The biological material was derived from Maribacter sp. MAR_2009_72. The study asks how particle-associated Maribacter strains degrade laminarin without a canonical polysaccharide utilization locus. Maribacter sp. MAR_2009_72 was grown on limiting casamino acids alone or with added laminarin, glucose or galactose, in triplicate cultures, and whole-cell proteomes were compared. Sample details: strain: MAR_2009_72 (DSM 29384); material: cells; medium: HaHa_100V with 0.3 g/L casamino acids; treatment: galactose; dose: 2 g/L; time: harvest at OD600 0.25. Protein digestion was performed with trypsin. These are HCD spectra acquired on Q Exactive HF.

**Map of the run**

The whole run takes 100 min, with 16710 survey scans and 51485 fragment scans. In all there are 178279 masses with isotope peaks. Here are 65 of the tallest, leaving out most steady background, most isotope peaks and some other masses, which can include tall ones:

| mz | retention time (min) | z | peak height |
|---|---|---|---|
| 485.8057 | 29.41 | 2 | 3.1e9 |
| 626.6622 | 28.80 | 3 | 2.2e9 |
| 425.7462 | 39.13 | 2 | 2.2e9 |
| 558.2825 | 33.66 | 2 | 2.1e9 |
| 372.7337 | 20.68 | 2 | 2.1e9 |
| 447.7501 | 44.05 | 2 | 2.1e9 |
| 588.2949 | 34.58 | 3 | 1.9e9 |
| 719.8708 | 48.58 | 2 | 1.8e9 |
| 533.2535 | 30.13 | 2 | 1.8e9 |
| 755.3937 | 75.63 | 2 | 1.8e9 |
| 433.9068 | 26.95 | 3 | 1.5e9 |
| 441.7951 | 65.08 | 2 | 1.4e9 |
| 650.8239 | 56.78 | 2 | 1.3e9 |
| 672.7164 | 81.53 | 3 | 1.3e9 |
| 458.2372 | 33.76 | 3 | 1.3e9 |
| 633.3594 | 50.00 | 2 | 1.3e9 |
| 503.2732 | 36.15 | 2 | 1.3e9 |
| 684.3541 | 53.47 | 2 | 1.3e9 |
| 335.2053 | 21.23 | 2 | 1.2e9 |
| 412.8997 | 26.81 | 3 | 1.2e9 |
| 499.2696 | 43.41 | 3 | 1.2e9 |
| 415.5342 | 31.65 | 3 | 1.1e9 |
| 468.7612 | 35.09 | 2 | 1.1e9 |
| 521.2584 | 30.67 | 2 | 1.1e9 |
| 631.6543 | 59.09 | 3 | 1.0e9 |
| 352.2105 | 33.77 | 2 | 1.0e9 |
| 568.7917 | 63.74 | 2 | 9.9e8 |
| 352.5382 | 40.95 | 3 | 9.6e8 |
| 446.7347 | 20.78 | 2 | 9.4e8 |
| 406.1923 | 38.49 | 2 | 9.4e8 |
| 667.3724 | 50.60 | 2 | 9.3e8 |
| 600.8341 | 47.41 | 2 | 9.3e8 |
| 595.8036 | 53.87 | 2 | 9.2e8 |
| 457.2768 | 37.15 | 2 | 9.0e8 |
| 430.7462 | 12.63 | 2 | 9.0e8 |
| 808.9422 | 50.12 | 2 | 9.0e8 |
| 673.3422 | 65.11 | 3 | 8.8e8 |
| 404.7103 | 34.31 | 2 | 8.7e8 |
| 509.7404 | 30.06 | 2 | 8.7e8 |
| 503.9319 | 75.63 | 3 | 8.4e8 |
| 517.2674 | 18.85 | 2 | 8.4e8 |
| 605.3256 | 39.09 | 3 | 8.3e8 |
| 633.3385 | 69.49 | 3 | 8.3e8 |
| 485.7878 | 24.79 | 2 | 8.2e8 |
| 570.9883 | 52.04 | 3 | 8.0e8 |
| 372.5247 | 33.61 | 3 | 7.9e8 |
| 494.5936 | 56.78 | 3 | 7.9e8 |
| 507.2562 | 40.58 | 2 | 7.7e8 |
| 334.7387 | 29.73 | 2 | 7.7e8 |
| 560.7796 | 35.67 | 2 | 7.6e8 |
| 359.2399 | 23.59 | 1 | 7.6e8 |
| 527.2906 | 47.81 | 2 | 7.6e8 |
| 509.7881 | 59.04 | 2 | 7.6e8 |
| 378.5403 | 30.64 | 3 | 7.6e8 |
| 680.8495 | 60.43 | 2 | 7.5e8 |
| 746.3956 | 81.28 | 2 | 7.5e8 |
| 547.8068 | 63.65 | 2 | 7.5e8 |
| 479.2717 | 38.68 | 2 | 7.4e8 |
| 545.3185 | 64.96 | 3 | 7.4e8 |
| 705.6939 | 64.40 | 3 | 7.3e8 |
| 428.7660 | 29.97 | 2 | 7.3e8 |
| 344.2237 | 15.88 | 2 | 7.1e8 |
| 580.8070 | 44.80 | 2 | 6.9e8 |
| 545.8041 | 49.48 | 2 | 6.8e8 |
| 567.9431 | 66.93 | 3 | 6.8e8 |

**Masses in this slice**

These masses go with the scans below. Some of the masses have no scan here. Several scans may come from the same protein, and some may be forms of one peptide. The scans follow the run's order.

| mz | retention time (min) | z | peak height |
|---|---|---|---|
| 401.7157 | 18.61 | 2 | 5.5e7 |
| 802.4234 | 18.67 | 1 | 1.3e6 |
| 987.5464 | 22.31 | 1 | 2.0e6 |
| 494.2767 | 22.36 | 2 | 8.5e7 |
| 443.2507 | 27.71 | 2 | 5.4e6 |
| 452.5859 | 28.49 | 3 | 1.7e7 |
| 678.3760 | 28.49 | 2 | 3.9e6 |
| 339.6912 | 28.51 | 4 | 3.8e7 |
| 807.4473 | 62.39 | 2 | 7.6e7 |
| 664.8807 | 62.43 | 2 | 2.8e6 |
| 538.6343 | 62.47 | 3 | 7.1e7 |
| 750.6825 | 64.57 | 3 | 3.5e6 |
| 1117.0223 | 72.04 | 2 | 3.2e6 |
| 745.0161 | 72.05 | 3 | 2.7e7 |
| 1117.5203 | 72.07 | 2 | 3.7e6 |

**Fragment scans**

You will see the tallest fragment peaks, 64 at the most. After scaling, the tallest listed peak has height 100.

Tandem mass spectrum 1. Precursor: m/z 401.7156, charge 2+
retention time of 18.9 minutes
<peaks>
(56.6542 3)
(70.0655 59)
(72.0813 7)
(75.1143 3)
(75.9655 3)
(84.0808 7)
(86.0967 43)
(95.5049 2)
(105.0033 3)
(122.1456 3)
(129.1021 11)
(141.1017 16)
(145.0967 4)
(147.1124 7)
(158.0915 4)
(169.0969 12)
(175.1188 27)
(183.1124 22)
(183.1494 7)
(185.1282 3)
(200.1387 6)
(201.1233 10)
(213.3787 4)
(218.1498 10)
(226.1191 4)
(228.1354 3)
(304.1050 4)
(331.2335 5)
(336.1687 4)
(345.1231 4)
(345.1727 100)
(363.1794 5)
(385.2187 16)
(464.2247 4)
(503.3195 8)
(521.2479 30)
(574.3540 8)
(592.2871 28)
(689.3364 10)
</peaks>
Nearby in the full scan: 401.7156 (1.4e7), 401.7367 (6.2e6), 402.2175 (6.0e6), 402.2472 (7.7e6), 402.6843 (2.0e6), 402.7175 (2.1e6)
Peak identities:
  70.0655 imm. P
  86.0967 imm. L/I
  141.1017 int(PA-CO)
  158.0915 y1-NH3
  169.0969 int(PA)
  175.1188 y1
  183.1494 a2
  226.1191 int(PAG)
  336.1687 y7-H2O(2+)
  345.1727 y7(2+)
  363.1794 y3
  464.2247 y4
  521.2479 y5
  592.2871 y6
  689.3364 y7
Candidate sequences:
* IPAGTGMR - 99%
From: DNA-directed RNA polymerase subunit beta' (rpoC, A0ABY0U333, Maribacter dokdonensis)

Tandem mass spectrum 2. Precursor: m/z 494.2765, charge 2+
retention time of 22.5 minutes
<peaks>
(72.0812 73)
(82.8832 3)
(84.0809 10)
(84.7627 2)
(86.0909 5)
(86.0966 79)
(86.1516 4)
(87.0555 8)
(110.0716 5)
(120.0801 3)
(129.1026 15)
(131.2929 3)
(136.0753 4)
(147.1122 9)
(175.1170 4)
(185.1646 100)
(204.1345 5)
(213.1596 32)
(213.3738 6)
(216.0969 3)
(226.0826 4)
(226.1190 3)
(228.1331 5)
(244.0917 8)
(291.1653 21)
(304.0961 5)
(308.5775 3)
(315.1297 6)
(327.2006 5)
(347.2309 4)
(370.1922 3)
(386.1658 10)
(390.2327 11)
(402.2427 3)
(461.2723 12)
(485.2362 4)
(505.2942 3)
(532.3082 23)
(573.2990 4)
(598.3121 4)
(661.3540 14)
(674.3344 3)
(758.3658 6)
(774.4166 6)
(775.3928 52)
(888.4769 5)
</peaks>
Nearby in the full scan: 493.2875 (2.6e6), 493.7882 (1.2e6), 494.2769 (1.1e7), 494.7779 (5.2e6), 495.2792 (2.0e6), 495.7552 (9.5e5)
Peak identities:
  72.0812 imm. V
  84.0809 imm. K-NH3
  86.0966 imm. L/I
  87.0555 imm. N
  129.1026 y1-H2O
  147.1122 y1
  185.1646 a2
  204.1345 y2
  213.1596 b2
  216.0969 int(NE-CO)
  226.0826 int(NE-H2O)
  228.1331 int(LN)
  244.0917 int(NE)
  291.1653 y3
  315.1297 int(NEA)
  327.2006 b3
  386.1658 int(NEAA)
  390.2327 y4
  461.2723 y5
  532.3082 y6
  598.3121 b6
  661.3540 y7
  758.3658 y8-NH3
  775.3928 y8
  888.4769 y9
Candidate sequences:
* VLNEAAVSGK - 99%
From: DNA-directed RNA polymerase subunit beta' (rpoC, A0ABY0U333, Maribacter dokdonensis)

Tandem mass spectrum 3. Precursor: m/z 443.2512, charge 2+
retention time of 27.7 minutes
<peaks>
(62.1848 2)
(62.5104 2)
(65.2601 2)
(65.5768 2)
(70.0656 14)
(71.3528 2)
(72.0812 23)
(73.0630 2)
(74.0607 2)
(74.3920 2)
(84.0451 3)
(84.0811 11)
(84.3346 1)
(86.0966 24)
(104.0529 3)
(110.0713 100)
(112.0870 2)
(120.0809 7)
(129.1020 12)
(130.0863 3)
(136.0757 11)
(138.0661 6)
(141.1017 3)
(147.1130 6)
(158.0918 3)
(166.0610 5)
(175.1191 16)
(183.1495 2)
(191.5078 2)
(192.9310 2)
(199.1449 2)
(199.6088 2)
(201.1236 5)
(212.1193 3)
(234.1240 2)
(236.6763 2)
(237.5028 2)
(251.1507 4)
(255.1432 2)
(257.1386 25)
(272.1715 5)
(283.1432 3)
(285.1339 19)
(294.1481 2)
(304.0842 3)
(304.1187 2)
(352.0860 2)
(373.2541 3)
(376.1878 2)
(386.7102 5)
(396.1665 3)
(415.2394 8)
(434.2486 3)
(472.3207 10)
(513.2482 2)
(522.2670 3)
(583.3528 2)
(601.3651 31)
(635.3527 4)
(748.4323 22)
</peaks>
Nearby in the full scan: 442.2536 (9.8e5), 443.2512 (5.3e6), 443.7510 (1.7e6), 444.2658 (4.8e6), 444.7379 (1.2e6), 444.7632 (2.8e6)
Peak identities:
  72.0812 imm. V
  84.0451 imm. E-H2O
  110.0713 imm. H
  112.0870 imm. R-NH3
  120.0809 imm. F
  158.0918 y1-NH3
  175.1191 y1
  199.1449 int(VV)
  257.1386 a2
  285.1339 b2
  373.2541 y3
  376.1878 int(FEV)
  396.1665 b3-H2O
  434.2486 p-H2O(2+)
  472.3207 y4
  513.2482 b4
  583.3528 y5-H2O
  601.3651 y5
  748.4323 y6
Candidate sequences:
* HFEVVVR - 99%
From: DNA-directed RNA polymerase subunit beta' (rpoC, A0ABY0U333, Maribacter dokdonensis)

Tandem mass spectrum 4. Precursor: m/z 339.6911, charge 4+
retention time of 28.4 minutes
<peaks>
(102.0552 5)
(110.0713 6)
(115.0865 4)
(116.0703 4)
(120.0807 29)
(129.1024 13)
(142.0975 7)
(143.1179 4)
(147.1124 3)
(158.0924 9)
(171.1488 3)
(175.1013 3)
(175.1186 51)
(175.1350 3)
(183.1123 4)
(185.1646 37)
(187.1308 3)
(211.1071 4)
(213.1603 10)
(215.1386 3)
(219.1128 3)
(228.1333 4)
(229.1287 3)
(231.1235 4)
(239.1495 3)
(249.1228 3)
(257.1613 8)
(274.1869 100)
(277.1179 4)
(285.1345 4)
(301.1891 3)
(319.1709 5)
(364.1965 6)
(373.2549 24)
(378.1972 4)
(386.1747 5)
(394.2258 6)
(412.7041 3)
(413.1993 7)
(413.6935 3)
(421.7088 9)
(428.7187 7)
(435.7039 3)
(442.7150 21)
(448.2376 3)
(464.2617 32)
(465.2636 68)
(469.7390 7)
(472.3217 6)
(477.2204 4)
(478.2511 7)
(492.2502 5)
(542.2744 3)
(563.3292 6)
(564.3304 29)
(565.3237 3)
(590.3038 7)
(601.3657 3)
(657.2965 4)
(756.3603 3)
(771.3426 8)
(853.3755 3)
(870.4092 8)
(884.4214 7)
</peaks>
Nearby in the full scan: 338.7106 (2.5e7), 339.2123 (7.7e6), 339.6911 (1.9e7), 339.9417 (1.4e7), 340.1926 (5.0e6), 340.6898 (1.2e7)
Relative to scan 3, this peptide measures about 470.25 Da heavier. The peaks in common include that scan's y1, y3, y4 and y5.
Peak identities:
  102.0552 imm. E
  110.0713 imm. H
  120.0807 imm. F
  158.0924 y1-NH3
  175.1186 y1
  187.1308 y3(2+)
  211.1071 b2-NH3
  228.1333 b2
  249.1228 int(FE-CO)
  257.1613 y2-NH3
  274.1869 y2
  277.1179 int(FE)
  285.1345 int(HF)
  301.1891 y5(2+)
  373.2549 y3
  378.1972 b6(2+)
  442.7150 b7(2+)
  472.3217 y4
  492.2502 b8(2+)
  542.2744 int(KHFE)
  590.3038 b5-H2O
  601.3657 y5
  884.4214 b7
Candidate sequences:
* INDKHFEVVVR - 99%
From: DNA-directed RNA polymerase subunit beta' (rpoC, A0ABY0U333, Maribacter dokdonensis)

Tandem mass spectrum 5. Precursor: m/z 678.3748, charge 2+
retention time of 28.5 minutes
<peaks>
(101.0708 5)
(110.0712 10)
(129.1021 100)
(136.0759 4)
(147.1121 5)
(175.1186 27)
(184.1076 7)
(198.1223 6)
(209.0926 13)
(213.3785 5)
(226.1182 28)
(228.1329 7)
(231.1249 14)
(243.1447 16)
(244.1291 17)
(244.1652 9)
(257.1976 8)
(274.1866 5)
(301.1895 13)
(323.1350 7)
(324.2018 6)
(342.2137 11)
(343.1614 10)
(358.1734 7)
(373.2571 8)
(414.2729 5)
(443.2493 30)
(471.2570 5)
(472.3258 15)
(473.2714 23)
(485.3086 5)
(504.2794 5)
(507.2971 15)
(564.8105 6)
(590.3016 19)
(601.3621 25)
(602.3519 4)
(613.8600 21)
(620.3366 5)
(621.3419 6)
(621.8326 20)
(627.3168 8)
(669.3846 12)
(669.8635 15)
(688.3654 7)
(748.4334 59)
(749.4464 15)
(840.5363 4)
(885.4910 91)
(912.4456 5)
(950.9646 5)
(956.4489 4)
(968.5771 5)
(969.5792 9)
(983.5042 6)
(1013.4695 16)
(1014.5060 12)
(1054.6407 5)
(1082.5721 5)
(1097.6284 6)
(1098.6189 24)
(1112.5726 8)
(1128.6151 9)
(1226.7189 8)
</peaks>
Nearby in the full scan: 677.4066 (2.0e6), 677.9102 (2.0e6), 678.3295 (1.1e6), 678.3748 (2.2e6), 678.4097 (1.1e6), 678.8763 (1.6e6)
The same neutral mass as scan 4, at another charge and at about the same time. Recurring here: that scan's b2, y1, y2, y3, y4, y5 and y5(2+).
Peak identities:
  110.0712 imm. H
  175.1186 y1
  228.1329 b2
  244.1291 int(DK)
  274.1866 y2
  301.1895 y5(2+)
  343.1614 b3
  358.1734 int(NDK)
  373.2571 y3
  443.2493 y7(2+)
  471.2570 b4
  472.3258 y4
  507.2971 y8(2+)
  564.8105 y9(2+)
  590.3016 b5-H2O
  601.3621 y5
  621.8326 y10(2+)
  669.8635 p-NH3(2+)
  748.4334 y6
  885.4910 y7
  983.5042 b8
  1082.5721 b9
  1128.6151 y9
Candidate sequences:
* INDKHFEVVVR - 99%
From: DNA-directed RNA polymerase subunit beta' (rpoC, A0ABY0U333, Maribacter dokdonensis)

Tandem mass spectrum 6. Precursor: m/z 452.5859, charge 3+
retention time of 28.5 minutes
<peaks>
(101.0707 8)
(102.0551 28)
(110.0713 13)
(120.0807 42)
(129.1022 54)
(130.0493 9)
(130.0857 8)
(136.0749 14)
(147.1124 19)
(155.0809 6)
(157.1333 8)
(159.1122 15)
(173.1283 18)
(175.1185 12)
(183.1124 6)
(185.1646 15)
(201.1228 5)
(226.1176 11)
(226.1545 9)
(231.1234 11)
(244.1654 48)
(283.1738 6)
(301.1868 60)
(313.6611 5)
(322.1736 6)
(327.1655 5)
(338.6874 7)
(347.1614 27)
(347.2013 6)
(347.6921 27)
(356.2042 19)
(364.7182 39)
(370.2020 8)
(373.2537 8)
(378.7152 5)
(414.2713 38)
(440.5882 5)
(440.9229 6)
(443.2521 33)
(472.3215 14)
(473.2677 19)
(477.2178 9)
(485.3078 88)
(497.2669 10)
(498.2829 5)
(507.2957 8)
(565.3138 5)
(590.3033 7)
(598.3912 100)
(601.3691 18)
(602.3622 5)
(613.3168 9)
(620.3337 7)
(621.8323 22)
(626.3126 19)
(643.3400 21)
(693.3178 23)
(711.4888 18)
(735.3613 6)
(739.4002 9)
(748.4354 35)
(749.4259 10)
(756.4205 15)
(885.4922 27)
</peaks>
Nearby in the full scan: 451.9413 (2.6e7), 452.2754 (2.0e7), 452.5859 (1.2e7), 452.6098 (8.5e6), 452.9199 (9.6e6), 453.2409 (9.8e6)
Same neutral mass as scan 4, in a different charge state and at about the same time. Recurring here: scan 4's y1, y3, y4, y5 and y5(2+).
Peak identities:
  102.0551 imm. E
  110.0713 imm. H
  120.0807 imm. F
  175.1185 y1
  301.1868 y5(2+)
  373.2537 y3
  443.2521 y7(2+)
  472.3215 y4
  507.2957 y8(2+)
  590.3033 b5-H2O
  601.3691 y5
  613.3168 y10-NH3(2+)
  621.8323 y10(2+)
  748.4354 y6
  885.4922 y7
Candidate sequences:
* INDKHFEVVVR - 99%
From: DNA-directed RNA polymerase subunit beta' (rpoC, A0ABY0U333, Maribacter dokdonensis)
Looks chimeric with: KKEEQILALGPK, charge 3, m/z 451.94; its peaks: y1 147.1124, y2 244.1654, y4 414.2713, y5 485.3078, y6 598.3912, b5 643.3400, b6 756.4205

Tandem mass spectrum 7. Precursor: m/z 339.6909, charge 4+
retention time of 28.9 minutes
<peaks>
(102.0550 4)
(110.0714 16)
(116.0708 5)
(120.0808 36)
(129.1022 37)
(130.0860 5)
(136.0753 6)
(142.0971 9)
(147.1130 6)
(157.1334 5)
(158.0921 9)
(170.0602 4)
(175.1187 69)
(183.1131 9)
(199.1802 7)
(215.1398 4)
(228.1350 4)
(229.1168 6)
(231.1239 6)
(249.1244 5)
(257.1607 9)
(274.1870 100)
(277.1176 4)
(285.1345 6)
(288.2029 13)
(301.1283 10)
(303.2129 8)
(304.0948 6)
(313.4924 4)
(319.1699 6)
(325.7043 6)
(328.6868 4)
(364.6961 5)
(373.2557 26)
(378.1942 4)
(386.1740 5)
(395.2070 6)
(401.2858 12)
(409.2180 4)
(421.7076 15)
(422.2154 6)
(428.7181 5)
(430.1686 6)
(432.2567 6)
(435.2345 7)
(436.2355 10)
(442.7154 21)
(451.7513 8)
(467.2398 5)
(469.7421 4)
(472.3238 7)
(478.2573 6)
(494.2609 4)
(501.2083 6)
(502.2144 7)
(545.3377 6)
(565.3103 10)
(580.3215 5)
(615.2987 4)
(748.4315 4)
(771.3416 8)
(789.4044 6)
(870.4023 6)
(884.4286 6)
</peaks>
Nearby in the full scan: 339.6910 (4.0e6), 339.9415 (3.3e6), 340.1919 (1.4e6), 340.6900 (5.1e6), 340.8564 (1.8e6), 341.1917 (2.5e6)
The same neutral mass as scan 5, at another charge and at about the same time. Recurring here: that scan's b2, y1, y2, y3, y4 and y6.
Peak identities:
  102.0550 imm. E
  110.0714 imm. H
  120.0808 imm. F
  158.0921 y1-NH3
  175.1187 y1
  228.1350 b2
  229.1168 int(EV)
  249.1244 int(FE-CO)
  257.1607 y2-NH3
  274.1870 y2
  277.1176 int(FE)
  285.1345 int(HF)
  373.2557 y3
  378.1942 b6(2+)
  442.7154 b7(2+)
  472.3238 y4
  748.4315 y6
  884.4286 b7
Candidate sequences:
* INDKHFEVVVR - 99%
From: DNA-directed RNA polymerase subunit beta' (rpoC, A0ABY0U333, Maribacter dokdonensis)

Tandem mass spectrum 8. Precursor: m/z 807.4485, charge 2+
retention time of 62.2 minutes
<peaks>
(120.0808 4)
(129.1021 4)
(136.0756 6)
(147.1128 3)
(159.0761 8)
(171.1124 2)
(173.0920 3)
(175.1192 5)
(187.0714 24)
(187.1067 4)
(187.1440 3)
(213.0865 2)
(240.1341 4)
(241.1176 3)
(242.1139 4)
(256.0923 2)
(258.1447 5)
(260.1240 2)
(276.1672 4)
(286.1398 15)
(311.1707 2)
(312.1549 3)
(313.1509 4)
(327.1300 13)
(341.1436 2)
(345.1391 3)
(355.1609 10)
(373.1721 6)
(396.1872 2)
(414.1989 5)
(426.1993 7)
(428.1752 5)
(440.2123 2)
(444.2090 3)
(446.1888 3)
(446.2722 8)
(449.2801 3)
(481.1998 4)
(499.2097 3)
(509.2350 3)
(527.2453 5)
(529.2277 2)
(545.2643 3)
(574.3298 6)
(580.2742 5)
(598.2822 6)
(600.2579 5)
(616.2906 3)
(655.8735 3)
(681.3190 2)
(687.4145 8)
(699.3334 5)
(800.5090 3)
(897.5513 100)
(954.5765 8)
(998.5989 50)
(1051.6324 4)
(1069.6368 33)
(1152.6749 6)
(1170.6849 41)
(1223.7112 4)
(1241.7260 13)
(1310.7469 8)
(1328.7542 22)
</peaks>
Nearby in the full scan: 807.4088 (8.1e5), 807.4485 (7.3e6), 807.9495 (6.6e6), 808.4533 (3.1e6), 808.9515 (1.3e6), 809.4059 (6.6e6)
Peak identities:
  159.0761 a2
  171.1124 int(AV)
  173.0920 int(AT)
  175.1192 y1
  187.0714 b2
  187.1067 int(VS)
  242.1139 int(SAT-H2O)
  258.1447 a3
  260.1240 int(SAT)
  276.1672 y2
  286.1398 b3
  355.1609 b4-H2O
  373.1721 b4
  426.1993 b5-H2O
  444.2090 b5
  446.2722 y4
  449.2801 y8(2+)
  527.2453 b6-H2O
  574.3298 y5
  598.2822 b7-H2O
  616.2906 b7
  655.8735 y13-H2O(2+)
  687.4145 y6
  699.3334 b8-H2O
  897.5513 y8
  998.5989 y9
  1051.6324 y10-H2O
  1069.6368 y10
  1152.6749 y11-H2O
  1170.6849 y11
  1223.7112 y12-H2O
  1241.7260 y12
  1310.7469 y13-H2O
  1328.7542 y13
Candidate sequences:
* DAVSATATPILQGITR - 99%
From: DNA-directed RNA polymerase subunit beta' (rpoC, A0ABY0U333, Maribacter dokdonensis)

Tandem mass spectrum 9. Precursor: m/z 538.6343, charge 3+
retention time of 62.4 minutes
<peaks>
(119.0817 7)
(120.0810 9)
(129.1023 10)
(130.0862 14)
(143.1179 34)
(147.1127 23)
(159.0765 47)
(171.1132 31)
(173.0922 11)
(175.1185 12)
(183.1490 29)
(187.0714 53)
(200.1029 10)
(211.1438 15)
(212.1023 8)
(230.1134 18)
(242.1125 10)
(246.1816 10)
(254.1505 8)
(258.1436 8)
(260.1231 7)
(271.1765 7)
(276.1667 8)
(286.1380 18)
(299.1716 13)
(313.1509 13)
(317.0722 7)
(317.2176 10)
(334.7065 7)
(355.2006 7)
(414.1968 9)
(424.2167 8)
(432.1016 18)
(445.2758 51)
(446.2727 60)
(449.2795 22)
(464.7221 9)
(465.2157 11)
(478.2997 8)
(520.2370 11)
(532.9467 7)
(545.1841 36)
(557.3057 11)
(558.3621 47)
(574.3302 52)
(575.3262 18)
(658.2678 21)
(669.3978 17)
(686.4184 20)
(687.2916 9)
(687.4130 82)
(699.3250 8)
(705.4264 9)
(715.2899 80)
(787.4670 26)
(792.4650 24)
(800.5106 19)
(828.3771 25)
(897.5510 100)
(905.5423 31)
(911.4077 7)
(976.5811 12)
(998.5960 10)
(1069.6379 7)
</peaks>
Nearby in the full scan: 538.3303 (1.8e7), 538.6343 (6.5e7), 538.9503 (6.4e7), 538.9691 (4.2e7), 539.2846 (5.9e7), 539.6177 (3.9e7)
The same neutral mass as scan 8, in a different charge state and at about the same time. Shared peaks include that scan's y2, y4, y5, y6, y8, y8(2+), y9 and y10.
Peak identities:
  159.0765 a2
  175.1185 y1
  187.0714 b2
  242.1125 int(SAT-H2O)
  258.1436 a3
  260.1231 int(SAT)
  276.1667 y2
  286.1380 b3
  299.1716 int(LQG)
  446.2727 y4
  449.2795 y8(2+)
  557.3057 y5-NH3
  574.3302 y5
  669.3978 y6-H2O
  687.4130 y6
  699.3250 b8-H2O
  897.5510 y8
  998.5960 y9
  1069.6379 y10
Candidate sequences:
* DAVSATATPILQGITR - 99%
From: DNA-directed RNA polymerase subunit beta' (rpoC, A0ABY0U333, Maribacter dokdonensis)

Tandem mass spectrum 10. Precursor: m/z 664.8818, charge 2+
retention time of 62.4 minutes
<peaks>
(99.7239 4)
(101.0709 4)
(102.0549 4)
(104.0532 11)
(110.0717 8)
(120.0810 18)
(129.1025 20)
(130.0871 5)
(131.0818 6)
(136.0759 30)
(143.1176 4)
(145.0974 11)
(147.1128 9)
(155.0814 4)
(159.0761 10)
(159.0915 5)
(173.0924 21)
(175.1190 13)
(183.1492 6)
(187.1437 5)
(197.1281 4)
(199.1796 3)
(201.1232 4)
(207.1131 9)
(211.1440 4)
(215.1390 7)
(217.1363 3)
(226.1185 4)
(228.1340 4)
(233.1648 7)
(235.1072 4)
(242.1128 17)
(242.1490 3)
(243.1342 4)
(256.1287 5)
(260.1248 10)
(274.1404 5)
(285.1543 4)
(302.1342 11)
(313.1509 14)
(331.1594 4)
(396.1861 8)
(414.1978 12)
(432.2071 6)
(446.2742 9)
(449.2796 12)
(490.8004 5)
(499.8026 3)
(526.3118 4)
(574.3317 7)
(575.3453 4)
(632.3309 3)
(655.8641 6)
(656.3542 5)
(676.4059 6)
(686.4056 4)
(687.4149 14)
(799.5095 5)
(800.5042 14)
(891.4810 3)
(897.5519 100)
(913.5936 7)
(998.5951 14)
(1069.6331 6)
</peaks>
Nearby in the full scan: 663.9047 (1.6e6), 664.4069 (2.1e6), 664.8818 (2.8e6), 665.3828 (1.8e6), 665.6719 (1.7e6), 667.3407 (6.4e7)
Compared with scan 9, the neutral mass is about 285.13 Da lighter. The two peak together, so the shorter may have broken off the longer in the ion source. The peaks in common include scan 9's y1, y4, y5, y6, y8, y8(2+), y9 and y10.
Peak identities:
  101.0709 imm. Q
  131.0818 a2
  145.0974 int(AT-CO)
  155.0814 int(AT-H2O)
  159.0761 b2
  173.0924 int(AT)
  175.1190 y1
  183.1492 int(PI-CO)
  187.1437 int(IT-CO)
  197.1281 int(IT-H2O)
  211.1440 int(PI)
  215.1390 int(IT)
  242.1128 b3-H2O
  242.1490 int(LQ)
  256.1287 int(TAT-H2O)
  260.1248 b3
  274.1404 int(TAT)
  313.1509 b4-H2O
  331.1594 b4
  414.1978 b5-H2O
  432.2071 b5
  446.2742 y4
  449.2796 y8(2+)
  490.8004 y9-H2O(2+)
  499.8026 y9(2+)
  526.3118 y10-H2O(2+)
  574.3317 y5
  655.8641 p-H2O(2+)
  687.4149 y6
  800.5042 y7
  897.5519 y8
  998.5951 y9
  1069.6331 y10
Candidate sequences:
* SATATPILQGITR - 99%
From: DNA-directed RNA polymerase subunit beta' (rpoC, A0ABY0U333, Maribacter dokdonensis)

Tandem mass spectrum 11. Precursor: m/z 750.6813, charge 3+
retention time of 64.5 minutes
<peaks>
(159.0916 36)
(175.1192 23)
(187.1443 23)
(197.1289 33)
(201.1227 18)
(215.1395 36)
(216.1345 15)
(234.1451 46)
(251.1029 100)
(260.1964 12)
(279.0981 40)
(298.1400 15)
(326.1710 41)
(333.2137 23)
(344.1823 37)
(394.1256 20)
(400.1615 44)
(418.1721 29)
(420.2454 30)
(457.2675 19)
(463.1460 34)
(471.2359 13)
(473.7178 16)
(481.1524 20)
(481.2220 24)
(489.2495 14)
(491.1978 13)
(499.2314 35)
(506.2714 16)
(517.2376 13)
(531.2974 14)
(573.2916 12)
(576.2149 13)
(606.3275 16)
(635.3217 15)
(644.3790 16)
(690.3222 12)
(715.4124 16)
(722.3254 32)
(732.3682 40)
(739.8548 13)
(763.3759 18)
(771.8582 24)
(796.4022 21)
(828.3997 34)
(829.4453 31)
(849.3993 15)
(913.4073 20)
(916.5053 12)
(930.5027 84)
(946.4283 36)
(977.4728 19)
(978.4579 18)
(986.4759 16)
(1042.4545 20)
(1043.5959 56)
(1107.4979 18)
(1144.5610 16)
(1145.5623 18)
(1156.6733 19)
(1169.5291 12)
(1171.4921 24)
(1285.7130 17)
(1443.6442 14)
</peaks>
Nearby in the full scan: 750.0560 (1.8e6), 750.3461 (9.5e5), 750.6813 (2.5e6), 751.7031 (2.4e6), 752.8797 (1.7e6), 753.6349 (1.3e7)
Peak identities:
  175.1192 y1
  251.1029 a2
  279.0981 b2
  394.1256 b3
  463.1460 b4-H2O
  481.1524 b4
  489.2495 y4-NH3
  506.2714 y4
  635.3217 y5
  690.3222 y12-CH4SO(2+)
  722.3254 y12(2+)
  771.8582 y13(2+)
  796.4022 y14-CH4SO(2+)
  828.3997 y14(2+)
  913.4073 y7
  977.4728 y17-NH3(2+)
  978.4579 y8-CH4SO
  1042.4545 y8
  1107.4979 y9-CH4SO
  1171.4921 y9
  1443.6442 y12
Candidate sequences:
* DYDSIIVGSKEEYDEIM(+15.99)AR isolated at M+1 - 99%
From: DNA-directed RNA polymerase subunit beta' (rpoC, A0ABY0U333, Maribacter dokdonensis)

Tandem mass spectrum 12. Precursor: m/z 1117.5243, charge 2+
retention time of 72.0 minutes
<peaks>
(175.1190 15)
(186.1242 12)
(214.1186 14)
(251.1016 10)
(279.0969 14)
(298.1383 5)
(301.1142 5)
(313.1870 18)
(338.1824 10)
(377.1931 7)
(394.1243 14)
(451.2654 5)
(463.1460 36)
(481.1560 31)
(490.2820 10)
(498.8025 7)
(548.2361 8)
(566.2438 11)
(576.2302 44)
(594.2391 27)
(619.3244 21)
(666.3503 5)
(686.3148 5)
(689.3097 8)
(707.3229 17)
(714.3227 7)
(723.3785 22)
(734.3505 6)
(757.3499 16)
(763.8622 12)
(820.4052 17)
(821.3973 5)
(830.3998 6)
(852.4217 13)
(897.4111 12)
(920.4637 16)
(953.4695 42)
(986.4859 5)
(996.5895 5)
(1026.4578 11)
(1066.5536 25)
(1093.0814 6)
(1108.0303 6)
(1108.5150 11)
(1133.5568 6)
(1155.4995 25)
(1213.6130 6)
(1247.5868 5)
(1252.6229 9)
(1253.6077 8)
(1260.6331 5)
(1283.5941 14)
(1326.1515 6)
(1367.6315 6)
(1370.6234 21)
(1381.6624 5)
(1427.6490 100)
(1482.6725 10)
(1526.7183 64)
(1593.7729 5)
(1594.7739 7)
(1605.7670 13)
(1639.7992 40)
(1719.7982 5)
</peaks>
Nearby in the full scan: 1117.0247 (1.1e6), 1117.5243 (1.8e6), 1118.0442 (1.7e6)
Peak identities:
  175.1190 y1
  251.1016 a2
  279.0969 b2
  377.1931 y3
  394.1243 b3
  463.1460 b4-H2O
  481.1560 b4
  490.2820 y4
  566.2438 a5
  576.2302 b5-H2O
  594.2391 b5
  619.3244 y5
  689.3097 b6-H2O
  707.3229 b6
  714.3227 y12(2+)
  734.3505 y6
  763.8622 y13(2+)
  820.4052 y14(2+)
  897.4111 y7
  920.4637 y16(2+)
  1026.4578 y8
  1108.5150 p-NH3(2+)
  1155.4995 y9
  1283.5941 y10
  1370.6234 y11
  1427.6490 y12
  1482.6725 b13-NH3
  1526.7183 y13
  1639.7992 y14
Candidate sequences:
* DYDSIIVGSKEEYDEIMAR isolated at M+1 - 99%
From: DNA-directed RNA polymerase subunit beta' (rpoC, A0ABY0U333, Maribacter dokdonensis)

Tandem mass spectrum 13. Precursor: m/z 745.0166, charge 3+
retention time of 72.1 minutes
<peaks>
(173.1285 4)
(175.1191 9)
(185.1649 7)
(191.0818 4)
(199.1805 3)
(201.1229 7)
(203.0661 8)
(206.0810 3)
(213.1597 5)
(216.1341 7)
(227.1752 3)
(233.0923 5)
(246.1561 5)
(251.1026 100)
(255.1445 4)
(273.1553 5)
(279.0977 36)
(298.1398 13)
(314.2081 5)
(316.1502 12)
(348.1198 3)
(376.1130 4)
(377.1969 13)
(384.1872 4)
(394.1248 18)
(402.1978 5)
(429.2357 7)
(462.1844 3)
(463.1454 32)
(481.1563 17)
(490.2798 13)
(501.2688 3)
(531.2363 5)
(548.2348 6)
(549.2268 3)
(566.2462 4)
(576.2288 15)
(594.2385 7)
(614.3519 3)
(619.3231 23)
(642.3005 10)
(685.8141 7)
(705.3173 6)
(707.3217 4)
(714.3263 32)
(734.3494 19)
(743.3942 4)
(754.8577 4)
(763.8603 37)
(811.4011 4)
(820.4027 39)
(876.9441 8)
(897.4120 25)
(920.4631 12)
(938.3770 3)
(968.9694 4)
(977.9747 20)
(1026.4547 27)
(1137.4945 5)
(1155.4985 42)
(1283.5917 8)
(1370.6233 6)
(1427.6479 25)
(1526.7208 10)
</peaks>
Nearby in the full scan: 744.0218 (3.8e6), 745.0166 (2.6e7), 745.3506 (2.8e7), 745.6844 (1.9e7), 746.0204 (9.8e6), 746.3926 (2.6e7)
Peak identities:
  173.1285 int(SI-CO)
  175.1191 y1
  185.1649 int(IV-CO)
  199.1805 int(II-CO)
  201.1229 int(SI)
  203.0661 int(DS)
  213.1597 int(IV)
  216.1341 int(SK)
  227.1752 int(II)
  246.1561 y2
  251.1026 a2
  255.1445 int(GSK-H2O)
  273.1553 int(GSK)
  279.0977 b2
  298.1398 int(DSI-H2O)
  314.2081 int(SII)
  316.1502 int(DSI)
  376.1130 b3-H2O
  377.1969 y3
  394.1248 b3
  402.1978 int(GSKE)
  429.2357 int(DSII)
  463.1454 b4-H2O
  481.1563 b4
  490.2798 y4
  566.2462 a5
  576.2288 b5-H2O
  594.2385 b5
  619.3231 y5
  642.3005 y10(2+)
  685.8141 y11(2+)
  705.3173 y12-H2O(2+)
  707.3217 b6
  714.3263 y12(2+)
  734.3494 y6
  754.8577 y13-H2O(2+)
  763.8603 y13(2+)
  811.4011 y14-H2O(2+)
  820.4027 y14(2+)
  876.9441 y15(2+)
  897.4120 y7
  920.4631 y16(2+)
  968.9694 y17-H2O(2+)
  977.9747 y17(2+)
  1026.4547 y8
  1137.4945 y9-H2O
  1155.4985 y9
  1283.5917 y10
  1370.6233 y11
  1427.6479 y12
  1526.7208 y13
Candidate sequences:
* DYDSIIVGSKEEYDEIMAR - 99%
From: DNA-directed RNA polymerase subunit beta' (rpoC, A0ABY0U333, Maribacter dokdonensis)

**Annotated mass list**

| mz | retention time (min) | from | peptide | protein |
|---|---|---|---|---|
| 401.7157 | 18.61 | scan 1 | IPAGTGMR | rpoC |
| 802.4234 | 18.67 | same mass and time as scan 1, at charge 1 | IPAGTGMR | rpoC |
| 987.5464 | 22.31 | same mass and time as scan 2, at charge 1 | VLNEAAVSGK | rpoC |
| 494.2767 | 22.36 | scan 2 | VLNEAAVSGK | rpoC |
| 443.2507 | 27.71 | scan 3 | HFEVVVR | rpoC |
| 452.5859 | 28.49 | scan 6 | INDKHFEVVVR | rpoC |
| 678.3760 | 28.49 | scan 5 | INDKHFEVVVR | rpoC |
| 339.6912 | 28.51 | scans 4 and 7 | INDKHFEVVVR | rpoC |
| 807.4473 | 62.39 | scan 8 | DAVSATATPILQGITR | rpoC |
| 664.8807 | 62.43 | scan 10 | SATATPILQGITR | rpoC |
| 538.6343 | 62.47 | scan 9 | DAVSATATPILQGITR | rpoC |
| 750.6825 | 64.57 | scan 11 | DYDSIIVGSKEEYDEIM(+15.99)AR isolated at M+1 | rpoC |
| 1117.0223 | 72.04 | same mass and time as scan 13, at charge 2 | DYDSIIVGSKEEYDEIMAR | rpoC |
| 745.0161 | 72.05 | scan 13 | DYDSIIVGSKEEYDEIMAR | rpoC |
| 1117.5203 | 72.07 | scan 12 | DYDSIIVGSKEEYDEIMAR isolated at M+1 | rpoC |

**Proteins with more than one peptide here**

- Scans 1, 2, 3, 4, 5, 6, 7, 8, 9, 10, 11, 12 and 13: 7 peptides of DNA-directed RNA polymerase subunit beta' (rpoC, A0ABY0U333, Maribacter dokdonensis). These scans cover residues 1250-1260, 1339-1354, 1374-1383 and 1400-1426 of its 1432 residues.